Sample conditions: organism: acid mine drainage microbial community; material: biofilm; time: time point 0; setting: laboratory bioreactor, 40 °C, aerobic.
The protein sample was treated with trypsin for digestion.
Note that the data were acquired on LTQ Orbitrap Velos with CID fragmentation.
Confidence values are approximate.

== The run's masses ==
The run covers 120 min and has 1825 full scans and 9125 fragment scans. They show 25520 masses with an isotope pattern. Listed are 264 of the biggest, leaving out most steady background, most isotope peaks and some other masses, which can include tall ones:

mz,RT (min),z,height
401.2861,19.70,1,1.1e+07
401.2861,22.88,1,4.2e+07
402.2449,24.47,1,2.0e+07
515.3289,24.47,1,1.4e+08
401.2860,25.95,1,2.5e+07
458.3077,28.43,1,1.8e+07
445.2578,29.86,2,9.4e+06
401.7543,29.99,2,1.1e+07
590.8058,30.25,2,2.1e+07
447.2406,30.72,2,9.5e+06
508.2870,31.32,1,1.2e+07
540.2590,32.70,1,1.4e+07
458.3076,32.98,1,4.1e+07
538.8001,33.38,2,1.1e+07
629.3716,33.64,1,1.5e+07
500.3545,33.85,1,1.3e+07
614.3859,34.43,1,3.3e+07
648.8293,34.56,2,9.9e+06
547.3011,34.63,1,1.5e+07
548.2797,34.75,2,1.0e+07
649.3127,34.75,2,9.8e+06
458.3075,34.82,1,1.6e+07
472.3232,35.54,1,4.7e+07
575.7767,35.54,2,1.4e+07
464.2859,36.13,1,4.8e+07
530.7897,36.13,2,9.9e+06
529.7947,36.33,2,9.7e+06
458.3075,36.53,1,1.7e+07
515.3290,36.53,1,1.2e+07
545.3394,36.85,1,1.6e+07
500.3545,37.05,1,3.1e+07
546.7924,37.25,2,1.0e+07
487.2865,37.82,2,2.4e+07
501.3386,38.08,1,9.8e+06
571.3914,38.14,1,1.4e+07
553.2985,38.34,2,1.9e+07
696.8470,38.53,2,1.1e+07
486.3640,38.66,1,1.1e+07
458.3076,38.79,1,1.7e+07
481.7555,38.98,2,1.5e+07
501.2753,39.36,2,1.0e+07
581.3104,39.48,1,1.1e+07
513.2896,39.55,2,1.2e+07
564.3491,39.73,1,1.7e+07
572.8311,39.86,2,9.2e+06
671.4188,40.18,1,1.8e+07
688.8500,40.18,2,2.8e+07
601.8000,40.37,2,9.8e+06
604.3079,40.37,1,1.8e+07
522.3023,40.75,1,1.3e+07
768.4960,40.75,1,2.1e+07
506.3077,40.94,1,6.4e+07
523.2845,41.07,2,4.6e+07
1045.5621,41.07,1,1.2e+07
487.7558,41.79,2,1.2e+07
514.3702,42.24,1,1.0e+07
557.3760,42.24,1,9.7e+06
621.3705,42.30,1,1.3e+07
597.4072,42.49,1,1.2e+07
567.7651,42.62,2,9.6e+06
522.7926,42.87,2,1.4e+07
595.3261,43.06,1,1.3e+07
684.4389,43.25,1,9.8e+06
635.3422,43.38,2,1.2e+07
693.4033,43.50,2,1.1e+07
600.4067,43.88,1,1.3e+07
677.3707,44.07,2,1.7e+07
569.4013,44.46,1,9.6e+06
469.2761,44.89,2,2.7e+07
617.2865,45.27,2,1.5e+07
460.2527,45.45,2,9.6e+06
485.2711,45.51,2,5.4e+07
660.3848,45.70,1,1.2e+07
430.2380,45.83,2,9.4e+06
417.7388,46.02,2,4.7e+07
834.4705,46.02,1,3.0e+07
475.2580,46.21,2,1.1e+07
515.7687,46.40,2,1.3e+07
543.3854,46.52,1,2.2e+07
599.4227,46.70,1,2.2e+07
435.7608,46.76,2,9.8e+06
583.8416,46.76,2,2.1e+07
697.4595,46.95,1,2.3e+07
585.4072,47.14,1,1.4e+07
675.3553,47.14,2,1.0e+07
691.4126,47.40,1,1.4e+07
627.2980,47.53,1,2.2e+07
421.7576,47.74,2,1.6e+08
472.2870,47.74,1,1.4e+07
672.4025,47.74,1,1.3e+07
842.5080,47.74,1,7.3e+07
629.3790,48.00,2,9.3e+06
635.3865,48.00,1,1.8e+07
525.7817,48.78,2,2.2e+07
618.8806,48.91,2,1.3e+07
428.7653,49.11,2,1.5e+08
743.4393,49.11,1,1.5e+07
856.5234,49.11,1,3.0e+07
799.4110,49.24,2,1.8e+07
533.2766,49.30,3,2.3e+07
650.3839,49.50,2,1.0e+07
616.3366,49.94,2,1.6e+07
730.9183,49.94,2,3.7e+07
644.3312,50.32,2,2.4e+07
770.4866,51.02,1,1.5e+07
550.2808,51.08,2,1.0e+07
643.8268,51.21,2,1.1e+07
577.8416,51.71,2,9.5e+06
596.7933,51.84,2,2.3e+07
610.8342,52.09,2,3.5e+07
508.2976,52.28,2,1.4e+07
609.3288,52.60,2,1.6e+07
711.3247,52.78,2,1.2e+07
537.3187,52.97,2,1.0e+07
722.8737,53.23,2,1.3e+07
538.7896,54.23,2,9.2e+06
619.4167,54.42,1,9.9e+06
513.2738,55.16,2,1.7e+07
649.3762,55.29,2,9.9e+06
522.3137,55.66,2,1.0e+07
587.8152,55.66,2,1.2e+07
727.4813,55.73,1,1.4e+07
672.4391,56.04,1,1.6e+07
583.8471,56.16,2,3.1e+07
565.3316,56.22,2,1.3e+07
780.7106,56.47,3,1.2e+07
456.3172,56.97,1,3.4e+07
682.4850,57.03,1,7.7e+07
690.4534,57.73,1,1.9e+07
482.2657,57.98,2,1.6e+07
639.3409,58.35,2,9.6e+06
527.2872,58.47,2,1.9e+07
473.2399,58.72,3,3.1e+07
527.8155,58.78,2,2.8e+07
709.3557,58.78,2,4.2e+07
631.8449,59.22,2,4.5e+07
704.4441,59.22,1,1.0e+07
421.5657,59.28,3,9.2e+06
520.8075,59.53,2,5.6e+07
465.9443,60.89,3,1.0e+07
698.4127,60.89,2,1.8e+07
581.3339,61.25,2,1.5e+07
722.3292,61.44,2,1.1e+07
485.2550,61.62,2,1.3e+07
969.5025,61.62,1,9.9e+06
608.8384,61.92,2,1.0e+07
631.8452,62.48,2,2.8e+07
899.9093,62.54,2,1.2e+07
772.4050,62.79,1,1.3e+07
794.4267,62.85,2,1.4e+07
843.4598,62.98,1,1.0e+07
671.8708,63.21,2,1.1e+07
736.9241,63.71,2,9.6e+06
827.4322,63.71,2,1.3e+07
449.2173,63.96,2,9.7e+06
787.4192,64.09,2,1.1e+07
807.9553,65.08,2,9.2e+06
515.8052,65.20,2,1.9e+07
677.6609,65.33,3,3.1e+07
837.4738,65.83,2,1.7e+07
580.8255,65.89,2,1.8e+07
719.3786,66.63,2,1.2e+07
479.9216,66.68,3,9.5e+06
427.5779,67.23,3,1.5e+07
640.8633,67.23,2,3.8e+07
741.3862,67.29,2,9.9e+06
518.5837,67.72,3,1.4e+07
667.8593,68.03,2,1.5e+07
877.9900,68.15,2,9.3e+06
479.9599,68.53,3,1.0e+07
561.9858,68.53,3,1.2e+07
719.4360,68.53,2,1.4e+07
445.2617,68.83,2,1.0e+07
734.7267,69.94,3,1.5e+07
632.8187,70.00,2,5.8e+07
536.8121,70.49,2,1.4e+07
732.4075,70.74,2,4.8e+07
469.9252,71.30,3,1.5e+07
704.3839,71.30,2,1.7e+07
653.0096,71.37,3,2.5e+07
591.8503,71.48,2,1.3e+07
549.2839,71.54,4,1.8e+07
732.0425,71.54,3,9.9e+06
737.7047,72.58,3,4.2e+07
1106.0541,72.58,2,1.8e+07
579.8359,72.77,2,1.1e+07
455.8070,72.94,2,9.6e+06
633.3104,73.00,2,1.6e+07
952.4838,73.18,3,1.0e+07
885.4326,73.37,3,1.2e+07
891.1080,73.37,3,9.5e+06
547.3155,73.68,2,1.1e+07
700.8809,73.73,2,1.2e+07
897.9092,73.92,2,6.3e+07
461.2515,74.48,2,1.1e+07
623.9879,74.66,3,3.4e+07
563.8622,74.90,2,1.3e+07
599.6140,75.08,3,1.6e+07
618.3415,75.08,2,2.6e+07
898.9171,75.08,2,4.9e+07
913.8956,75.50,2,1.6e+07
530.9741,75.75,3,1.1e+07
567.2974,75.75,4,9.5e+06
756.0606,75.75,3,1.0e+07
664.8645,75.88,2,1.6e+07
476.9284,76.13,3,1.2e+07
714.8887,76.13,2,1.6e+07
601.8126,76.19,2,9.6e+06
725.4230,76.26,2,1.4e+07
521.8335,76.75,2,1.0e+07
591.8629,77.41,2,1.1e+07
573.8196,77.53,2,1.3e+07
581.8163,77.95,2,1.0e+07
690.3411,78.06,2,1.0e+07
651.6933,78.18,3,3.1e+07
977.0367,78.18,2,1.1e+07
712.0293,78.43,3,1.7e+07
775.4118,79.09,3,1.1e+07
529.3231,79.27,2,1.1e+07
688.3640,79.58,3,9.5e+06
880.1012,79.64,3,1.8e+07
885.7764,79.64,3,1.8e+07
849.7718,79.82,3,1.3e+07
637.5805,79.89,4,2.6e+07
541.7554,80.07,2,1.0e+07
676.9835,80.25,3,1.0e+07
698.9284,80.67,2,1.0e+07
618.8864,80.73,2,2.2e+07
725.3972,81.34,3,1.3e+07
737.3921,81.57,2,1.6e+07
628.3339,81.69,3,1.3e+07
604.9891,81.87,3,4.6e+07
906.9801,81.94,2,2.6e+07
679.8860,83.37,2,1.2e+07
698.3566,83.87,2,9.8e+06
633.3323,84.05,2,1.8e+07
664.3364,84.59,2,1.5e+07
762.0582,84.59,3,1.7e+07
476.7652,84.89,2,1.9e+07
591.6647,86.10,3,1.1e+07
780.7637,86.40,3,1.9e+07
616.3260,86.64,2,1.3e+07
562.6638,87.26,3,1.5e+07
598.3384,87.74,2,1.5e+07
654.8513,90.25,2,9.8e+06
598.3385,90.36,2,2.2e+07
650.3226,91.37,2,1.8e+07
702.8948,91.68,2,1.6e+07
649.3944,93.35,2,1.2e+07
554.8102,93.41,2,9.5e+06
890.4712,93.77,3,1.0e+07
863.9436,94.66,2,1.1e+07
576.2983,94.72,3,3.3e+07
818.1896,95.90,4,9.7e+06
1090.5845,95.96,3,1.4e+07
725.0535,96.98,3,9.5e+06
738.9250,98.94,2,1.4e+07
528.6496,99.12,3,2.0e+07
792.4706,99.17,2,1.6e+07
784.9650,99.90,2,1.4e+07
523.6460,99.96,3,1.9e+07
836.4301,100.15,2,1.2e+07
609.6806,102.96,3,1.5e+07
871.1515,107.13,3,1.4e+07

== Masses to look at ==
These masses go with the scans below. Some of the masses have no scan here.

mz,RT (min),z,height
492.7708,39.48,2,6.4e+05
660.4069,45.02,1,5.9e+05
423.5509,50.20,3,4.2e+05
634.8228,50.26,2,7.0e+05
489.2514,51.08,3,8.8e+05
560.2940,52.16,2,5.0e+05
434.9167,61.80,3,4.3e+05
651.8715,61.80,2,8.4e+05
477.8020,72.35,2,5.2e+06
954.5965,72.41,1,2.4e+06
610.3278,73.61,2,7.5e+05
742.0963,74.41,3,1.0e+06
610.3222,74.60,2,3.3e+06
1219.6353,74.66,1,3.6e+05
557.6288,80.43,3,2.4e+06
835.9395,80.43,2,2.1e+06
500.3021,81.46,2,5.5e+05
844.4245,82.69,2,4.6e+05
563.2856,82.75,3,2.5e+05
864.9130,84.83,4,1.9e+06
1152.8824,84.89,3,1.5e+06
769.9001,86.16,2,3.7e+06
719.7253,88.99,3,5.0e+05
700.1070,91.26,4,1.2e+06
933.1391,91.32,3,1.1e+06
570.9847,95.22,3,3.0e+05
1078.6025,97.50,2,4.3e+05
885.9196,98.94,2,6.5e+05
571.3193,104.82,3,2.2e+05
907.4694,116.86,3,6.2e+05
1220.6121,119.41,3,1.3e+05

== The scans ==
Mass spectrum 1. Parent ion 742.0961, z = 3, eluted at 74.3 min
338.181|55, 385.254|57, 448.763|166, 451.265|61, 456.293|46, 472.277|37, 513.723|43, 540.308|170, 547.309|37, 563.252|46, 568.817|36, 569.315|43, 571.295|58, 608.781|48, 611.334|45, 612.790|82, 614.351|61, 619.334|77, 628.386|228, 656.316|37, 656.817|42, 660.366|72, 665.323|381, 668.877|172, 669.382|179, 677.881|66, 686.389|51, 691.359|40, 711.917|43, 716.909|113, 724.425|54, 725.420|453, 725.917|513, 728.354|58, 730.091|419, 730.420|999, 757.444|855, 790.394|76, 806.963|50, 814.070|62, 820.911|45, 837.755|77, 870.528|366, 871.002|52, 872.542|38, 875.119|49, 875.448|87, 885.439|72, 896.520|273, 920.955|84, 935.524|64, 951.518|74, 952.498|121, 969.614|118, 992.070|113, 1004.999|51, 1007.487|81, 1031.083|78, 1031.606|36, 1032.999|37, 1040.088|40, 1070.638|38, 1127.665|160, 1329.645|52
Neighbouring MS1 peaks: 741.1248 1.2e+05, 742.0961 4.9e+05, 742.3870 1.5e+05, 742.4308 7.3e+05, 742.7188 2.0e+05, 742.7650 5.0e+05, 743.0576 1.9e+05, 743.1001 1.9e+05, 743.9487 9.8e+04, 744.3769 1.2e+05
Suggested sequence: QLIEKELDKGTVLPLSIAEK
Reliability: 0.99
Not ruled out: nothing close
Ion assignments: y7 757.444, b13-NH3++ 725.917, b13-H2O++ 725.420, y8 870.528, y12++ 628.386, b12-NH3++ 669.382, b12-H2O++ 668.877, b9-H2O++ 540.308, y11 1127.665, b8-NH3 952.498, y9 969.614, y18++ 992.070, b19-NH3++ 1031.083, b11-H2O++ 619.334, b8-H2O 951.518, b12++ 677.881, y17++ 935.524, y16++ 871.002, y15++ 806.963, int PLSIAE 611.334, b10-NH3++ 569.315, y19-NH3++ 1040.088, y10 1070.638, y5 547.309, b10-H2O++ 568.817

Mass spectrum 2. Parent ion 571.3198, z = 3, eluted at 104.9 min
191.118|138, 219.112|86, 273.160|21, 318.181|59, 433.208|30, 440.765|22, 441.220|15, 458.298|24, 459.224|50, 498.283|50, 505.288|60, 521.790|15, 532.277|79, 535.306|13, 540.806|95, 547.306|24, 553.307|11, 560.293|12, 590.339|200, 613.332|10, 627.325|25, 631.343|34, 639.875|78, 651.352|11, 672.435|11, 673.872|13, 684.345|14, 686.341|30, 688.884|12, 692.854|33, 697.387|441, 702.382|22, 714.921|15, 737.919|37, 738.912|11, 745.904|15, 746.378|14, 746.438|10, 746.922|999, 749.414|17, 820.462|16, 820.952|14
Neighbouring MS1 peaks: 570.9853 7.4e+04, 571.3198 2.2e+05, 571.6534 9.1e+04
Suggested sequence: AFVDVVAQ[Deamidated]AHTILTPK isolated at M+1
Reliability: 0.90
Not ruled out: nothing close
Ion assignments: y14++ 746.922, y13++ 697.387, y11++ 590.339, a2 191.118, y10++ 540.806, b2 219.112, b5 532.277, y12++ 639.875, y9++ 505.288, b3 318.181, y14+++ 498.283, y14-H2O++ 737.919, b6 631.343, b4 433.208, b12++ 627.325, y4 458.298, y15+++ 547.306, y8++ 440.765, b7 702.382, y15++ 820.462, y6 672.435, b6-H2O 613.332

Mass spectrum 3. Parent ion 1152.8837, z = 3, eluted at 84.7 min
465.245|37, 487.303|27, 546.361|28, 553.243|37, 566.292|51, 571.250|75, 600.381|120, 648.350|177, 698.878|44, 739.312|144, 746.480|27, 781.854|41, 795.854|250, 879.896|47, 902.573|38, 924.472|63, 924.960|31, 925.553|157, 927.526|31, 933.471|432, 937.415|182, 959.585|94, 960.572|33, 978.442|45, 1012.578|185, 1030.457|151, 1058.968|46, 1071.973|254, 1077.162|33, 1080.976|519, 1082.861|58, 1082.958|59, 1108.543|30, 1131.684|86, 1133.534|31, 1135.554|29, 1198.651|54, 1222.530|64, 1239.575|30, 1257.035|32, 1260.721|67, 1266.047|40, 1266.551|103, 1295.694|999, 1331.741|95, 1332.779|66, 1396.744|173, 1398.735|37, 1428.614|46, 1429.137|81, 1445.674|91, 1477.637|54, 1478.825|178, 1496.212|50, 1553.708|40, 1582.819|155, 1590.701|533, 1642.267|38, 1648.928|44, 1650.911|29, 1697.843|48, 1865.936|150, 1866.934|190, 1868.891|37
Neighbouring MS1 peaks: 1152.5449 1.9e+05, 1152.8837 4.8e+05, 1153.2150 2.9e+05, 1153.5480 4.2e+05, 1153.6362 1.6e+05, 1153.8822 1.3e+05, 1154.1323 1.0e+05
Suggested sequence: VLHDTPEGEGHMCAIPADWTPGESPLDINVVR isolated at M+1
Reliability: 0.90
Not ruled out: nothing close
Ion assignments: y12 1295.694, b15 1590.701, b20++ 1080.976, y17++ 933.471, b20-H2O++ 1071.973, b15++ 795.854, y17 13C 1866.934, y9 1012.578, b18++ 937.415, y12++ 648.350, y13 1396.744, y8 925.553, y14 1582.819, b19++ 1030.457, y17 1865.936, b14++ 739.312, y5 600.381, b24++ 13C 1266.551, y27++ 1445.674, int PADWT 571.250, b23++ 1222.530, y17-H2O++ 924.472, y11 1198.651, b5 566.292, y28++ 1496.212, y15 1697.843, b17++ 879.896, b27++ 1428.614, b9 978.442, y13++ 698.878, y29++ 1553.708, b24++ 1266.047, b4 465.245, b24-H2O++ 1257.035, y17-NH3++ 924.960, y4 487.303

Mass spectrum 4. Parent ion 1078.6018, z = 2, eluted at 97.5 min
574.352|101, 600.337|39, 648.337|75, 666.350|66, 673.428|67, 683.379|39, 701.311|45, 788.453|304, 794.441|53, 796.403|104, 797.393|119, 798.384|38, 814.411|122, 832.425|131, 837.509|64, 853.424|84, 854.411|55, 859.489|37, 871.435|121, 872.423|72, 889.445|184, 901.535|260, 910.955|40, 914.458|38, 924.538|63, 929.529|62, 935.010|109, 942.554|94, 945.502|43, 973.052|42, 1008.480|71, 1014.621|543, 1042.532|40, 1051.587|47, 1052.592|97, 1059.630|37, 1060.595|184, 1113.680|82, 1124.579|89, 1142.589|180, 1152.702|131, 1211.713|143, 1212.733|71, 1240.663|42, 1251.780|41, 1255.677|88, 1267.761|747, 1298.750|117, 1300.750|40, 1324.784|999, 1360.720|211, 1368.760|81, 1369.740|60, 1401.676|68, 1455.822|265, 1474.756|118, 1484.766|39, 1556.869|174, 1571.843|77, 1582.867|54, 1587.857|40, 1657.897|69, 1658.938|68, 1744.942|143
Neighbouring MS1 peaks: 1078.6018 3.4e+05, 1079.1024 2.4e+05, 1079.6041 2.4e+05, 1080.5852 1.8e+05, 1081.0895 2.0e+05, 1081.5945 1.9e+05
Suggested sequence: QAVISTTMGPGVIIDVNSILK
Reliability: 0.99
Not ruled out: nothing close
Ion assignments: y13 1324.784, y12 1267.761, y9 1014.621, y7 788.453, y14 1455.822, y8 901.535, b9 889.445, b12 1142.589, y15 1556.869, y17 1744.942, y11-H2O 1152.702, b8 832.425, b8-H2O 814.411, b9-H2O 871.435, y5 574.352, b12-H2O 1124.579, b13 1255.677, y10 1113.680, b14 1368.760, b9-NH3 872.423, y16 1657.897, y6 673.428, y18++ 929.529, b16 1582.867, b6 600.337, b7-H2O 683.379

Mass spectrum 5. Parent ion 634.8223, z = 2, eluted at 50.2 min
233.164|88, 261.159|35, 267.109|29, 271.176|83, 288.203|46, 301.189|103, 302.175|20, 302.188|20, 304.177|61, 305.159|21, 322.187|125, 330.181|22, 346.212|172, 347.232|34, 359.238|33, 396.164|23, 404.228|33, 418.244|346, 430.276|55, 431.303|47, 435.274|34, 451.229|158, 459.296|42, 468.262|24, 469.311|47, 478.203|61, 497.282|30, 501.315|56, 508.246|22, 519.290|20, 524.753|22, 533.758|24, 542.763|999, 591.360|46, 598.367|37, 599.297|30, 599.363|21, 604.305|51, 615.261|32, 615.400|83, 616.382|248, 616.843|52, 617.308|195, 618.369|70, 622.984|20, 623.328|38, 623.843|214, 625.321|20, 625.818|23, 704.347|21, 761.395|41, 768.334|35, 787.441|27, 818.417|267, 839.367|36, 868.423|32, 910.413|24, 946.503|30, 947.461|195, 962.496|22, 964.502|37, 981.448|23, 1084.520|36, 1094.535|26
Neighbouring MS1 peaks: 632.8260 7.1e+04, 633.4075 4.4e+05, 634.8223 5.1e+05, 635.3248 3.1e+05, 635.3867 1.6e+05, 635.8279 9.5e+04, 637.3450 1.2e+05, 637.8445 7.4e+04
Suggested sequence: AIHEGQ[Deamidated]MAAALR
Reliability: 0.95
Not ruled out: nothing close
Ion assignments: y10++ 542.763, y8 818.417, y9 947.461, b4 451.229, b3 322.187, y2-NH3 271.176, b3-H2O 304.177, y5 501.315, y4 430.276, y2 288.203, y7 761.395, y10 1084.520, b8 839.367, b7 768.334, y3 359.238, int HE 267.109, b11 1094.535, y10-H2O++ 533.758, b9 910.413, b10 981.448, p-H2O++ 625.818, b5 508.246

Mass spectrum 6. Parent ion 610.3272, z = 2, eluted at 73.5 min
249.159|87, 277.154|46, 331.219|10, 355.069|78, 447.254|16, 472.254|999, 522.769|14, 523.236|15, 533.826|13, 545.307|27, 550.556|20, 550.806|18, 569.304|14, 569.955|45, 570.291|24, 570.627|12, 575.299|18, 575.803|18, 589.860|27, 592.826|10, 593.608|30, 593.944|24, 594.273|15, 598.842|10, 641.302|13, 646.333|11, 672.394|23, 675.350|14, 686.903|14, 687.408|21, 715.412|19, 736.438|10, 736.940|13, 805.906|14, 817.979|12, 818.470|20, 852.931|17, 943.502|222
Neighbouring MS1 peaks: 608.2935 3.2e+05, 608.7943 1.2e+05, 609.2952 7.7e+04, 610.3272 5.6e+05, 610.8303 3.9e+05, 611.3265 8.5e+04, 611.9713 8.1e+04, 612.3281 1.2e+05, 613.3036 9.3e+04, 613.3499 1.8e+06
Suggested sequence: YIPMGILQER
Reliability: 0.85
Not ruled out: none of these, 0.15
Ion assignments: y8++ 472.254, y8 943.502, a2 249.159, b2 277.154, y4 545.307, y6 715.412, b6 675.350

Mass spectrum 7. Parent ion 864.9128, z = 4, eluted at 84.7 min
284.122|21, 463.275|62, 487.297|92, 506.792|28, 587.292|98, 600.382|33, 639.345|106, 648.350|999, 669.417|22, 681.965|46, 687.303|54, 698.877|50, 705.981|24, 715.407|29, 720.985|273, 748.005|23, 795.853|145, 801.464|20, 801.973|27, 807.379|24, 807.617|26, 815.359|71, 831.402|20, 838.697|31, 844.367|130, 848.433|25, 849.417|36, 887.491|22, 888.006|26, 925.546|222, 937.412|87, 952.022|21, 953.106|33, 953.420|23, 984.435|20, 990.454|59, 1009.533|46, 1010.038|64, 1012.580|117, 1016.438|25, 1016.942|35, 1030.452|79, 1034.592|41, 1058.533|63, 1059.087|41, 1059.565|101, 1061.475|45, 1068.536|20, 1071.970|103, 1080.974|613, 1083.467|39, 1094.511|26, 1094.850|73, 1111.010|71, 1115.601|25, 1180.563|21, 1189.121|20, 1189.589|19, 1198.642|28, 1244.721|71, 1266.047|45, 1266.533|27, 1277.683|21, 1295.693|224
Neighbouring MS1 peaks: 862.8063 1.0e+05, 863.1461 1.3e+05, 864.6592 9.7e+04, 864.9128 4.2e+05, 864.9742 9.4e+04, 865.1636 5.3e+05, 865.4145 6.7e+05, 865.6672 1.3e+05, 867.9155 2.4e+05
Suggested sequence: VLHDTPEGEGHMCAIPADWTPGESPLDINVVR isolated at M+1
Reliability: 0.90
Not ruled out: nothing close
Ion assignments: y12++ 648.350, b20++ 1080.974, b20+++ 720.985, y12 1295.693, y8 925.546, b15++ 795.853, y9 1012.580, y12-H2O++ 639.345, b20-H2O++ 1071.970, y4 487.297, b18++ 937.412, b19++ 1030.452, b31+++ 13C 1094.850, b23+++ 815.359, y8++ 463.275, b28+++ 990.454, b19+++ 687.303, y13++ 698.877, b24++ 1266.047, y5 600.382, y6 715.407, y9++ 506.792, y11 1198.642, b31+++ 1094.511, y12-H2O 1277.683, int PEG 284.122, b8-H2O 831.402

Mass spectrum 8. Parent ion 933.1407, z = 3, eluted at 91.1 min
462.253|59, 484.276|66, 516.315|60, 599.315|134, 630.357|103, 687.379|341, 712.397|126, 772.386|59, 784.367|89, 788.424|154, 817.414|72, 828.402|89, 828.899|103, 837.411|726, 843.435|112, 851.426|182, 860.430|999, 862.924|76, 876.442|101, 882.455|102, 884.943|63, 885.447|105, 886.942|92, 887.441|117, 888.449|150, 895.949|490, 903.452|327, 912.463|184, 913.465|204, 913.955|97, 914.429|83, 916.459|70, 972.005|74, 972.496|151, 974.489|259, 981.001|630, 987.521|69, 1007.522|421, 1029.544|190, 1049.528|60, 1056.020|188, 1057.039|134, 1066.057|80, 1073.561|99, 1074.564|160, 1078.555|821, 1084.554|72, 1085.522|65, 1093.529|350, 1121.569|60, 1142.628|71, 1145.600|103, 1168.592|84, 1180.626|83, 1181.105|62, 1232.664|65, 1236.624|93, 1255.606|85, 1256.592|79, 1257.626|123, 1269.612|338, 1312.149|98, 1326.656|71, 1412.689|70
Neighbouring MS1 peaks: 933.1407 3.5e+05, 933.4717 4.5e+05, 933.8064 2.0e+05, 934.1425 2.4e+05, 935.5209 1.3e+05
Suggested sequence: AVLEAKPQITMDDGADLVSMLHSDLK
Reliability: 0.90
Not ruled out: nothing close
Ion assignments: y20++ 1093.529, b24++ 1269.612, y8-H2O 13C 913.465, y9 1029.544, y8-H2O 912.463, y5 599.315, y6 712.397, y11 1257.626, y7 843.435, b17++ 13C 885.447, b16++ 13C 828.899, b17-NH3++ 876.442, b16++ 828.402, b22++ 1168.592, y10 1142.628, b13 1412.689, b5 484.276, b17++ 884.943, y4 462.253
Probable second peptide in the scan: FEYVQGIVAAPDGTLYVADTGNDLIR (3+), giving y4 516.315, y5 630.357, y6 687.379, y7 788.424, b7 837.411, y8 903.452, y9 974.489, b9 1007.522, y10 1073.561, b10 1078.555, y11 1236.624

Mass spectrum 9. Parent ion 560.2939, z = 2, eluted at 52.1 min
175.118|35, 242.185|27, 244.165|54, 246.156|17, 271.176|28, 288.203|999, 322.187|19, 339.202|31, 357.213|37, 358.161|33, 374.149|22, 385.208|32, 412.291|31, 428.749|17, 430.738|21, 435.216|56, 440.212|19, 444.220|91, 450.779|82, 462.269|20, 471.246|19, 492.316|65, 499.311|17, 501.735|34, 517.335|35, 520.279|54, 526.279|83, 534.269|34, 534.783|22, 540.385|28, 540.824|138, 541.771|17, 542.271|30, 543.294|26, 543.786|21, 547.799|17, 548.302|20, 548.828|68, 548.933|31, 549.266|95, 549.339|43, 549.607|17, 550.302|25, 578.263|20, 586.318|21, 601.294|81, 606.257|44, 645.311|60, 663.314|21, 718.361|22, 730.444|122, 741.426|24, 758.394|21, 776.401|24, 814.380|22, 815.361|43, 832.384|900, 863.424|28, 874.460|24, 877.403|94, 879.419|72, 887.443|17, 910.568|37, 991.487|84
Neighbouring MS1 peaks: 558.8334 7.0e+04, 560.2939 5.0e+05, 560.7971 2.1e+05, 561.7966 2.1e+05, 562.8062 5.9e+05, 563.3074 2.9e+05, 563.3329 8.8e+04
Suggested sequence: no confident match

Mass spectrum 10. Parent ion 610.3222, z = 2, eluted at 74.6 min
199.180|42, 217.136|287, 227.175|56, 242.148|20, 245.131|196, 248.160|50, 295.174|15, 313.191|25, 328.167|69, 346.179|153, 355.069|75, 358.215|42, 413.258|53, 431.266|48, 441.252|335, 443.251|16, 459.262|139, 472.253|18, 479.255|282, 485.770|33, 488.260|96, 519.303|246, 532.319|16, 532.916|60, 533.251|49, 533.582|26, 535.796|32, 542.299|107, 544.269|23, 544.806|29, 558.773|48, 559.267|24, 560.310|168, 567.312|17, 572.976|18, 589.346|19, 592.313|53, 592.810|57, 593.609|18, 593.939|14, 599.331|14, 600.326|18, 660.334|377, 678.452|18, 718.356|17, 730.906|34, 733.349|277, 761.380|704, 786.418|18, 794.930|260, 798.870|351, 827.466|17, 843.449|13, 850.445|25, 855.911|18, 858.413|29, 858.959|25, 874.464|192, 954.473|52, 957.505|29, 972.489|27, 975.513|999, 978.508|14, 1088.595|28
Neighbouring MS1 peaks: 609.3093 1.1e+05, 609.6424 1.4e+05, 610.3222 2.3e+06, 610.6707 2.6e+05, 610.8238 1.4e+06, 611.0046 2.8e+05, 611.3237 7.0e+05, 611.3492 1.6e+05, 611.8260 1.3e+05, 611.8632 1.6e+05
Suggested sequence: MITITPWETK
Reliability: 0.99
Not ruled out: nothing close
Ion assignments: y8 975.513, y6 761.380, y5 660.334, b4-H2O 441.252, a2 217.136, y8-H2O++ 479.255, b2 245.131, y7 874.464, b5 560.310, b3 346.179, b4 459.262, b5-H2O 542.299, y8++ 488.260, b3-H2O 328.167, b8-H2O 954.473, y2 248.160, a4 431.266, y9-H2O++ 535.796, y8-H2O 957.505, y9++ 544.806, y9 1088.595, b8 972.489, a5 532.319, b7 843.449

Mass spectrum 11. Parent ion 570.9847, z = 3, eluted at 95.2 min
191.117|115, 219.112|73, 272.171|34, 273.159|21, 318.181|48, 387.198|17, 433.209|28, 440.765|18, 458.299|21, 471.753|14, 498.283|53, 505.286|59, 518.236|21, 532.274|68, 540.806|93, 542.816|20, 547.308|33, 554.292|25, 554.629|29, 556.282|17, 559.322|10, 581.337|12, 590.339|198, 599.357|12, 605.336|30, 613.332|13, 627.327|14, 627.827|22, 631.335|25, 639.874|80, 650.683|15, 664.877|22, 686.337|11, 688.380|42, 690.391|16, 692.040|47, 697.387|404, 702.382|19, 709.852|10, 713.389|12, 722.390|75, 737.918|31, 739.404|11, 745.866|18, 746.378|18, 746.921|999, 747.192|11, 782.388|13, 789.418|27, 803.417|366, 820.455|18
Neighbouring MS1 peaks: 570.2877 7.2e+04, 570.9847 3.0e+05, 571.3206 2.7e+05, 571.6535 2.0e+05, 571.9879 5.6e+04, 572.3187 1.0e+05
Suggested sequence: AFVDVVAQ[Deamidated]AHTILTPK
Reliability: 0.98
Not ruled out: nothing close
Ion assignments: y14++ 746.921, y13++ 697.387, y11++ 590.339, a2 191.117, y10++ 540.806, y12++ 639.874, b2 219.112, b5 532.274, y9++ 505.286, y14+++ 498.283, b3 318.181, y13-H2O++ 688.380, y15+++ 547.308, y14-H2O++ 737.918, b4 433.209, b12++ 13C 627.827, y4 458.299, b7 702.382, y8++ 440.765, y15++ 820.455, b12++ 627.327, b6-H2O 613.332, y11-H2O++ 581.337

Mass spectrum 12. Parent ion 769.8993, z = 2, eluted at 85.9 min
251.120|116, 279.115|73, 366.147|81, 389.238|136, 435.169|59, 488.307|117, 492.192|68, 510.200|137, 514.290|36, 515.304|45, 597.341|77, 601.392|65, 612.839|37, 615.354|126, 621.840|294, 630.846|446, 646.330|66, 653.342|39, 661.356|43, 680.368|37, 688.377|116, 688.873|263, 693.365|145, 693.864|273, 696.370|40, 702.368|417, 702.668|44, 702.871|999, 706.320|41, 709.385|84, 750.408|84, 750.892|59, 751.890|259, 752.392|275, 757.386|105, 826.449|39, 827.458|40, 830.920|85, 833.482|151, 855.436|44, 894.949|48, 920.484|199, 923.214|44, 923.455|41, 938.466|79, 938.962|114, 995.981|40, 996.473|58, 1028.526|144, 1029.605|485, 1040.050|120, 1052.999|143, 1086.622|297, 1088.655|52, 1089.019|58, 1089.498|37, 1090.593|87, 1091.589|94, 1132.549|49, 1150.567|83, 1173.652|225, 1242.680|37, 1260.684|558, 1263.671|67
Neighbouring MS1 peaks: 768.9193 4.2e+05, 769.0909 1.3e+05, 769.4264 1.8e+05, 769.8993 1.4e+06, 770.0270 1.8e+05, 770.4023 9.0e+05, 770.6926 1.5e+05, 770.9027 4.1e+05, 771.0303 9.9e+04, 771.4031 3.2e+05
Suggested sequence: FMSSGPVMTLVLEK
Reliability: 0.99
Not ruled out: nothing close
Ion assignments: y12 1260.684, y9 1029.605, y12++ 630.846, y10 1086.622, y12-H2O++ 621.840, y11 1173.652, y7 833.482, b5 510.200, y3 389.238, y4 488.307, a2 251.120, b11 1150.567, b3 366.147, b2 279.115, b5-H2O 492.192, y5 601.392, b4-H2O 435.169, b11-H2O 1132.549, y9++ 515.304, b7 706.320, y13++ 696.370, y12-H2O 1242.680

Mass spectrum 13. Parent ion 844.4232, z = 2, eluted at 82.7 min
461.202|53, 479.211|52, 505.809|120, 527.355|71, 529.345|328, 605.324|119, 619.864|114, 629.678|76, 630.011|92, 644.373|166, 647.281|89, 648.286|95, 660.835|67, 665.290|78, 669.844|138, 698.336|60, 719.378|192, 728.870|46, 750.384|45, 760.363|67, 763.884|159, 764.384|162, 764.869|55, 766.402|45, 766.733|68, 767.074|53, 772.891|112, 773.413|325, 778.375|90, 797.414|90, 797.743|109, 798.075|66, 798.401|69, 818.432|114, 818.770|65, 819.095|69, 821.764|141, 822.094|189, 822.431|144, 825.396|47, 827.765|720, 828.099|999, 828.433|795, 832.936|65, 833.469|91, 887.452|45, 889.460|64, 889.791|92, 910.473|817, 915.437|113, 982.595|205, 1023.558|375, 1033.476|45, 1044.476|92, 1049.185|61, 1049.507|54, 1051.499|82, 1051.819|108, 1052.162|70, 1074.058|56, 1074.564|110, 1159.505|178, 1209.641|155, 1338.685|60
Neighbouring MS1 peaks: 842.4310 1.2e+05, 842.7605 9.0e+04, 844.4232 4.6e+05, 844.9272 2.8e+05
Suggested sequence: SYVEWLHEDLQIR
Reliability: 0.99
Not ruled out: nothing close
Ion assignments: y7 910.473, y8 1023.558, y4 529.345, y6 773.413, y11++ 719.378, b9 1159.505, y5 644.373, y9 1209.641, y10++ 669.844, y9++ 605.324, b7 915.437, b8 1044.476, b6 778.375, b5-H2O 647.281, b5 665.290, y10-H2O++ 660.835, b6-H2O 760.363, y10 1338.685, b4-H2O 461.202, b4 479.211, a6 750.384

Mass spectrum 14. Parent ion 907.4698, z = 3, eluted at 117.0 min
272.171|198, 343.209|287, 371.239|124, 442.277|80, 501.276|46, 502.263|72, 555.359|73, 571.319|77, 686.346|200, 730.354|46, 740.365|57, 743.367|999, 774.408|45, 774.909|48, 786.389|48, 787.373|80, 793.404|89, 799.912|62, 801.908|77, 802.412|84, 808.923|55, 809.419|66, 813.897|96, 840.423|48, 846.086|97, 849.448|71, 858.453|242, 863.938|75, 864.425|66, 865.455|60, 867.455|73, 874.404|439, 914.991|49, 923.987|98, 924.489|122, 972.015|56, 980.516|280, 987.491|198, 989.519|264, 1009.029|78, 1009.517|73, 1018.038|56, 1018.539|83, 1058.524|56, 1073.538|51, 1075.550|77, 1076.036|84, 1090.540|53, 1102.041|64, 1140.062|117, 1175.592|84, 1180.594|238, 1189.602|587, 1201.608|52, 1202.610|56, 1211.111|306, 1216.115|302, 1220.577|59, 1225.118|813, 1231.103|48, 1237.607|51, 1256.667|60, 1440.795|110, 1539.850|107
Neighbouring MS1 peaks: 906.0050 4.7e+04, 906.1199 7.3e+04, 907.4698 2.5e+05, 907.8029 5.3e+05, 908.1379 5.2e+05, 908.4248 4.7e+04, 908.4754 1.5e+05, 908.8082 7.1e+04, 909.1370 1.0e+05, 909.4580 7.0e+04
Suggested sequence: no confident match

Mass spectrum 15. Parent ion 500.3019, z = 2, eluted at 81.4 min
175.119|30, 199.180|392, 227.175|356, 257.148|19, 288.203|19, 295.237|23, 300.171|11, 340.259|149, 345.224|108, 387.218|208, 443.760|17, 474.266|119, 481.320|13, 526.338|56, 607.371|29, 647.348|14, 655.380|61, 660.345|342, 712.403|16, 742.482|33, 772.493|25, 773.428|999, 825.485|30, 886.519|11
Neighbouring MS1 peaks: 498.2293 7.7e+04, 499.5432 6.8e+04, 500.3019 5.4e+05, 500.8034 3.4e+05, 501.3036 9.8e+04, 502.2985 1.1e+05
Suggested sequence: LILWEGIR
Reliability: 0.99
Not ruled out: nothing close
Ion assignments: y6 773.428, a2 199.180, b2 227.175, y5 660.345, y6++ 387.218, b3 340.259, y4 474.266, y3 345.224, b5 655.380, b4 526.338, b7 825.485, y1 175.119, y2 288.203, y7++ 443.760, b6 712.403, int LW 300.171, y7 886.519

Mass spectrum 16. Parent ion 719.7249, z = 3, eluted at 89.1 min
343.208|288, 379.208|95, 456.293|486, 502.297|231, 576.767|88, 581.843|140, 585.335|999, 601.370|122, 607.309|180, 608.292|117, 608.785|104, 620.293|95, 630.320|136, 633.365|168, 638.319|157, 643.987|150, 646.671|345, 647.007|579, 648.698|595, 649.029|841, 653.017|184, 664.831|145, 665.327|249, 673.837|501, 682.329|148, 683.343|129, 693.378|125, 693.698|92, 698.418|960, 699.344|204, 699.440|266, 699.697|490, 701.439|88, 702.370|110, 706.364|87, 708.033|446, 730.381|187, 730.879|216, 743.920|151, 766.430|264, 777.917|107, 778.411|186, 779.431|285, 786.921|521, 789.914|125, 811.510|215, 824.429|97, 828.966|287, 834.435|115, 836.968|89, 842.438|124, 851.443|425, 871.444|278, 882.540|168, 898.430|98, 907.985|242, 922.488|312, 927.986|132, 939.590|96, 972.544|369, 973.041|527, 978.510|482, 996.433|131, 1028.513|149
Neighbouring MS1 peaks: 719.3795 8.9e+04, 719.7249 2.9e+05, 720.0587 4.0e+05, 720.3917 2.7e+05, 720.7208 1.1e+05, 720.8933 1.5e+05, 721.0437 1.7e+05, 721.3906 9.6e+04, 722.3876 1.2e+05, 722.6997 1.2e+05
Suggested sequence: LSLGDNAPHEIQALIEIPAR
Reliability: 0.90
Not ruled out: nothing close
Ion assignments: y5 585.335, y6 698.418, b15++ 786.921, b13++ 673.837, y4 456.293, b16++ 851.443, y17++ 922.488, y3 343.208, b13-NH3++ 665.327, b17++ 907.985, b14++ 13C 730.879, y7 811.510, b14++ 730.381, b15-NH3++ 778.411, y18+++ 653.017, y8 882.540, b12++ 638.319, y13++ 743.920, b13-H2O++ 664.831, b16-H2O++ 842.438, b15-H2O++ 777.917

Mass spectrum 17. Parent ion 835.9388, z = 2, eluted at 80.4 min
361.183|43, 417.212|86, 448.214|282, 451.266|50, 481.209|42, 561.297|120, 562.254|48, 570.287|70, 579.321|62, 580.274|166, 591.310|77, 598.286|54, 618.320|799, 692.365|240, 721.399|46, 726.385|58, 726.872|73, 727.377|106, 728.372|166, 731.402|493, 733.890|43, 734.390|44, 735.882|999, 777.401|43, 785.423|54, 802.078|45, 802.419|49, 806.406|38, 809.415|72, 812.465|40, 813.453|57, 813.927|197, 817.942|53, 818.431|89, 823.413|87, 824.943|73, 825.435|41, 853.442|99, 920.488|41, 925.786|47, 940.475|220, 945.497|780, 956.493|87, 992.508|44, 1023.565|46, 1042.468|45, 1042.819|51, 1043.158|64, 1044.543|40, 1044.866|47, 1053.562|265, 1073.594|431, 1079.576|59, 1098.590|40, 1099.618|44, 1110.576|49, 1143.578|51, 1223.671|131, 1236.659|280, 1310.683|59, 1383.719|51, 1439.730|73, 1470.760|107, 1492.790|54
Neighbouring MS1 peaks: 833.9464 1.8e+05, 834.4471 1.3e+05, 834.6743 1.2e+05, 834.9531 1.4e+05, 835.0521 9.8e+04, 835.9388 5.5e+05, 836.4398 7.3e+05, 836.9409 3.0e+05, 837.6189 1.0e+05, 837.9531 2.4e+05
Suggested sequence: TVSFYKDVLGLSEGR
Reliability: 0.99
Not ruled out: nothing close
Ion assignments: y13++ 735.882, y6 618.320, y9 945.497, y7 731.402, y10 1073.594, y4 448.214, y11 1236.659, b9 1053.562, y12++ 692.365, b8 940.475, b5-H2O 580.274, b11 1223.671, y5 561.297, y13 1470.760, y13-NH3++ 727.377, b4-H2O 417.212, y13-H2O++ 726.872, b13 1439.730, a5 570.287, b12 1310.683, b6 726.385, y8-NH3 813.453, b5 598.286, y14++ 785.423, y12 1383.719, b10 1110.576, y3 361.183, y8-H2O 812.465

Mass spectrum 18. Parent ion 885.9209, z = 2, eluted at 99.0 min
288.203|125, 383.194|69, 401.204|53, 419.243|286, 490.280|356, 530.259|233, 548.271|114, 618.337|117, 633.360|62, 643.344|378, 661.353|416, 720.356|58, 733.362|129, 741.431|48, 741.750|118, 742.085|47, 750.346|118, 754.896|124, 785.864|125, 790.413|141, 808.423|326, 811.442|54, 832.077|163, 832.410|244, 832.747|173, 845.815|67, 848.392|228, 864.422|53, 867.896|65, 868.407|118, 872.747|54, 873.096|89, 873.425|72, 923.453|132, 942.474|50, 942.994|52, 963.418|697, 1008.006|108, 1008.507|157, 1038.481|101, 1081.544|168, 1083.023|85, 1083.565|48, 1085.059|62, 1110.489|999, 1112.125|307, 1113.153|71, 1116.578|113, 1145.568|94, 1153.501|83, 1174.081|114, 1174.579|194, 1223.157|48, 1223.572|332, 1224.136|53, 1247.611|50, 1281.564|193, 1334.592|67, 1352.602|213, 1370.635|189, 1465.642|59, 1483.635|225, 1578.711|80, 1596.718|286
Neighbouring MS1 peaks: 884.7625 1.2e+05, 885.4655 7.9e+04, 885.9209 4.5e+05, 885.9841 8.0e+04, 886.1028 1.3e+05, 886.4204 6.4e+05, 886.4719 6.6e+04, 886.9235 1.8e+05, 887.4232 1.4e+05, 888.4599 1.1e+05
Suggested sequence: SLAEFLFDDDQAMIR
Reliability: 0.99
Not ruled out: nothing close
Ion assignments: y9 1110.489, y8 963.418, b6 661.353, b6-H2O 643.344, y4 490.280, y10 1223.572, b7 808.423, y3 419.243, b14 1596.718, b5-H2O 530.259, y7 848.392, b13 1483.635, b12 1352.602, b11 1281.564, y11 1370.635, b7-H2O 790.413, b8 923.453, y6 733.362, y2 288.203, y13++ 785.864, y12++ 750.346, y5 618.337, b5 548.271, b9 1038.481, b10 1153.501, b14-H2O 1578.711, b4-H2O 383.194, b12-H2O 1334.592, a6 633.360, b13-H2O 1465.642, b4 401.204

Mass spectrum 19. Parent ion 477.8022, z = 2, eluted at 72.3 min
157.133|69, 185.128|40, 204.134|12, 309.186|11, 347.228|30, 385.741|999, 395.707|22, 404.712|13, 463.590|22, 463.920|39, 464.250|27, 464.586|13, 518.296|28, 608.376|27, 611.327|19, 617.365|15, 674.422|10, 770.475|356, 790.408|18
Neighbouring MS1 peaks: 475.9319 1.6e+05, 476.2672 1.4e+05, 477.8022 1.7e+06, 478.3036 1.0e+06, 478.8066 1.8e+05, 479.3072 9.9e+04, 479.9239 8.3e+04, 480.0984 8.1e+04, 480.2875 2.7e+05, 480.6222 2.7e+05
Suggested sequence: ALPNVLSLK
Reliability: 0.85
Not ruled out: none of these, 0.15
Ion assignments: y7++ 385.741, y7 770.475, a2 157.133, b2 185.128, y3 347.228, b6 608.376

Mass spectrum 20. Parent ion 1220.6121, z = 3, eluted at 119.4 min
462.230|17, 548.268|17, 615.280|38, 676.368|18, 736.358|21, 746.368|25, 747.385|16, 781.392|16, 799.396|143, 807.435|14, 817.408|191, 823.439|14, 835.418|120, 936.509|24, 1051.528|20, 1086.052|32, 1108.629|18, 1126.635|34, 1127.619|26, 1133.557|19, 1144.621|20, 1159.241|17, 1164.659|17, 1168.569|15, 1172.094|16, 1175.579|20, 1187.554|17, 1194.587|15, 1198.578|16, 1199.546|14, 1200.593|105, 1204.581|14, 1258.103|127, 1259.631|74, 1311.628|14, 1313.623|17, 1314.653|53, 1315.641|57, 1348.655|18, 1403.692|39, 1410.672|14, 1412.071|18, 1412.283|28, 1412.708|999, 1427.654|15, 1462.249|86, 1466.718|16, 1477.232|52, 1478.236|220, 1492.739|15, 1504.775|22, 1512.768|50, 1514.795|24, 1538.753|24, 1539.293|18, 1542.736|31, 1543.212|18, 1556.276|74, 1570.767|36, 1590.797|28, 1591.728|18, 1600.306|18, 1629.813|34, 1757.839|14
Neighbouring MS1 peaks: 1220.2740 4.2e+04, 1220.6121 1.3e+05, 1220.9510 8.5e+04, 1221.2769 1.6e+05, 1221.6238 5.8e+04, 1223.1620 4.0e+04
Suggested sequence: LASEFSTVPVLN[Deamidated]GGDGSGQHPTQTLLDLFTIWEK isolated at M+1
Reliability: 0.90
Not ruled out: nothing close
Ion assignments: y26++ 1412.708, b8-H2O 817.408, y23++ 1258.103, b8 835.418, y22++ 1200.593, y27++ 1462.249, b12 1259.631, y29++ 1556.276, y24++ 1314.653, y28++ 1512.768, y26-H2O++ 1403.692, b11-H2O 1126.635, y30++ 1629.813, y19++ 1086.052, b30++ 1542.736, b31-NH3++ 1590.797, y7 936.509, b7 736.358, y8 1051.528, b11 1144.621, y5 676.368, y3 462.230, b5 548.268, y21++ 1172.094, y6 823.439

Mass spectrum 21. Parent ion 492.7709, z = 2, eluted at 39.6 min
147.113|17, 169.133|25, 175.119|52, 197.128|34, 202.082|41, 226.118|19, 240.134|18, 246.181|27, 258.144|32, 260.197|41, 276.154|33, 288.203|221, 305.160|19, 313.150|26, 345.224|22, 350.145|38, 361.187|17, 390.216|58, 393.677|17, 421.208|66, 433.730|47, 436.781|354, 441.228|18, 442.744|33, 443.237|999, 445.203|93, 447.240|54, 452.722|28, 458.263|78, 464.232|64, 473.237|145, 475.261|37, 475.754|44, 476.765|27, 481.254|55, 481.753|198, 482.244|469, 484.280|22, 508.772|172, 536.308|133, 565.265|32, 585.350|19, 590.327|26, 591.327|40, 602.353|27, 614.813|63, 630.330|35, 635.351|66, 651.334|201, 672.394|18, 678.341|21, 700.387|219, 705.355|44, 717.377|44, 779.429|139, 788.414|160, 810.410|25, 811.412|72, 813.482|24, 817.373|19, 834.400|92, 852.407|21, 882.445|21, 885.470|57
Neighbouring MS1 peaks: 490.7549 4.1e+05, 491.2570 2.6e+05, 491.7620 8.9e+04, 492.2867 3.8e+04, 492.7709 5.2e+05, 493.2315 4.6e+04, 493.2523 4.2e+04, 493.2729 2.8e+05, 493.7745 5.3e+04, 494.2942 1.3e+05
Suggested sequence: VPADQ[Deamidated]IAAAK
Reliability: 0.45
Not ruled out: VPADQ[Deamidated]LAAAK, 0.45
Leucine and isoleucine cannot be told apart here.
Ion assignments (top candidate): y9++ 443.237, y8 788.414, y9 885.470, y7 717.377, b2 197.128, y6 602.353, a2 169.133, b7-H2O 678.341, y1 147.113

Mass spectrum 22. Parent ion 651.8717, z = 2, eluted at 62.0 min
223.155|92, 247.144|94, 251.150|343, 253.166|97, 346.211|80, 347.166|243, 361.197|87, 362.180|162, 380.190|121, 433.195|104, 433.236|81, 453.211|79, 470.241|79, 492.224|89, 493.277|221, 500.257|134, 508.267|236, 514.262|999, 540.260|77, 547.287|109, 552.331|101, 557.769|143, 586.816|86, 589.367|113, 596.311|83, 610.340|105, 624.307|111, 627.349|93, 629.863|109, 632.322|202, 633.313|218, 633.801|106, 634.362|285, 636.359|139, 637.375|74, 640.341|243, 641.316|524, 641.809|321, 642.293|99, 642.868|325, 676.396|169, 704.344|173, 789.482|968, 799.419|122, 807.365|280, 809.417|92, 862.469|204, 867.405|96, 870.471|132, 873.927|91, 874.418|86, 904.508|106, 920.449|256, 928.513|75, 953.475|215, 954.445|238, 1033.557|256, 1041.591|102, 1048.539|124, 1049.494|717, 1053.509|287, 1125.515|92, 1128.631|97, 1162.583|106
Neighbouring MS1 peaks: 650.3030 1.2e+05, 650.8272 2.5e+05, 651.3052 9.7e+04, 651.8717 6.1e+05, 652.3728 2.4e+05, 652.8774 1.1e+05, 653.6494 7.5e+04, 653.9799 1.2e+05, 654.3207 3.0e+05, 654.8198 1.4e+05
Suggested sequence: LRQ[Deamidated]DLSLTLSR
Reliability: 0.99
Not ruled out: nothing close
Ion assignments: b4 514.262, y7 789.482, p-H2O++ 642.868, y9 1033.557, y9-H2O++ 508.267, y6 676.396, y5 589.367, y8 904.508, b9 1041.591, b2-NH3 253.166, b10 1128.631, b5 627.349, y10-NH3++ 586.816, b8 928.513

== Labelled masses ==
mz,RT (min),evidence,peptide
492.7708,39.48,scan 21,VPADQ[Deamidated]IAAAK (I or L uncertain)
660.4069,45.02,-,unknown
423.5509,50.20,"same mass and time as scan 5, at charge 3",AIHEGQ[Deamidated]MAAALR
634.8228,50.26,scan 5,AIHEGQ[Deamidated]MAAALR
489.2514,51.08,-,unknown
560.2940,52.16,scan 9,unknown
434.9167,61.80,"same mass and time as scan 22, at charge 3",LRQ[Deamidated]DLSLTLSR
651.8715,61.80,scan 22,LRQ[Deamidated]DLSLTLSR
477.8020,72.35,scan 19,ALPNVLSLK
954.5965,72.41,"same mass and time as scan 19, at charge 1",ALPNVLSLK
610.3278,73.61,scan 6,YIPMGILQER
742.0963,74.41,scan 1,QLIEKELDKGTVLPLSIAEK
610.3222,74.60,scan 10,MITITPWETK
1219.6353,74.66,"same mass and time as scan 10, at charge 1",MITITPWETK
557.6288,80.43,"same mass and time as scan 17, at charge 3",TVSFYKDVLGLSEGR
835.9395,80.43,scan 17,TVSFYKDVLGLSEGR
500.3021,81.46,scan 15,LILWEGIR
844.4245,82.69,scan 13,SYVEWLHEDLQIR
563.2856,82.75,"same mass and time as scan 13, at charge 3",SYVEWLHEDLQIR
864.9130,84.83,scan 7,VLHDTPEGEGHMCAIPADWTPGESPLDINVVR isolated at M+1
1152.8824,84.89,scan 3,VLHDTPEGEGHMCAIPADWTPGESPLDINVVR isolated at M+1
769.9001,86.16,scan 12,FMSSGPVMTLVLEK
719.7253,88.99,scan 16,LSLGDNAPHEIQALIEIPAR
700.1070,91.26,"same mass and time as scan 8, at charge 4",AVLEAKPQITMDDGADLVSMLHSDLK
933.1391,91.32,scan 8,AVLEAKPQITMDDGADLVSMLHSDLK
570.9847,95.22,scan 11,AFVDVVAQ[Deamidated]AHTILTPK
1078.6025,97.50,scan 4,QAVISTTMGPGVIIDVNSILK
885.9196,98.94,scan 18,SLAEFLFDDDQAMIR
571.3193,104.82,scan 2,AFVDVVAQ[Deamidated]AHTILTPK isolated at M+1
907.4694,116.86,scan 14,unknown
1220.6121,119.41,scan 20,LASEFSTVPVLN[Deamidated]GGDGSGQHPTQTLLDLFTIWEK isolated at M+1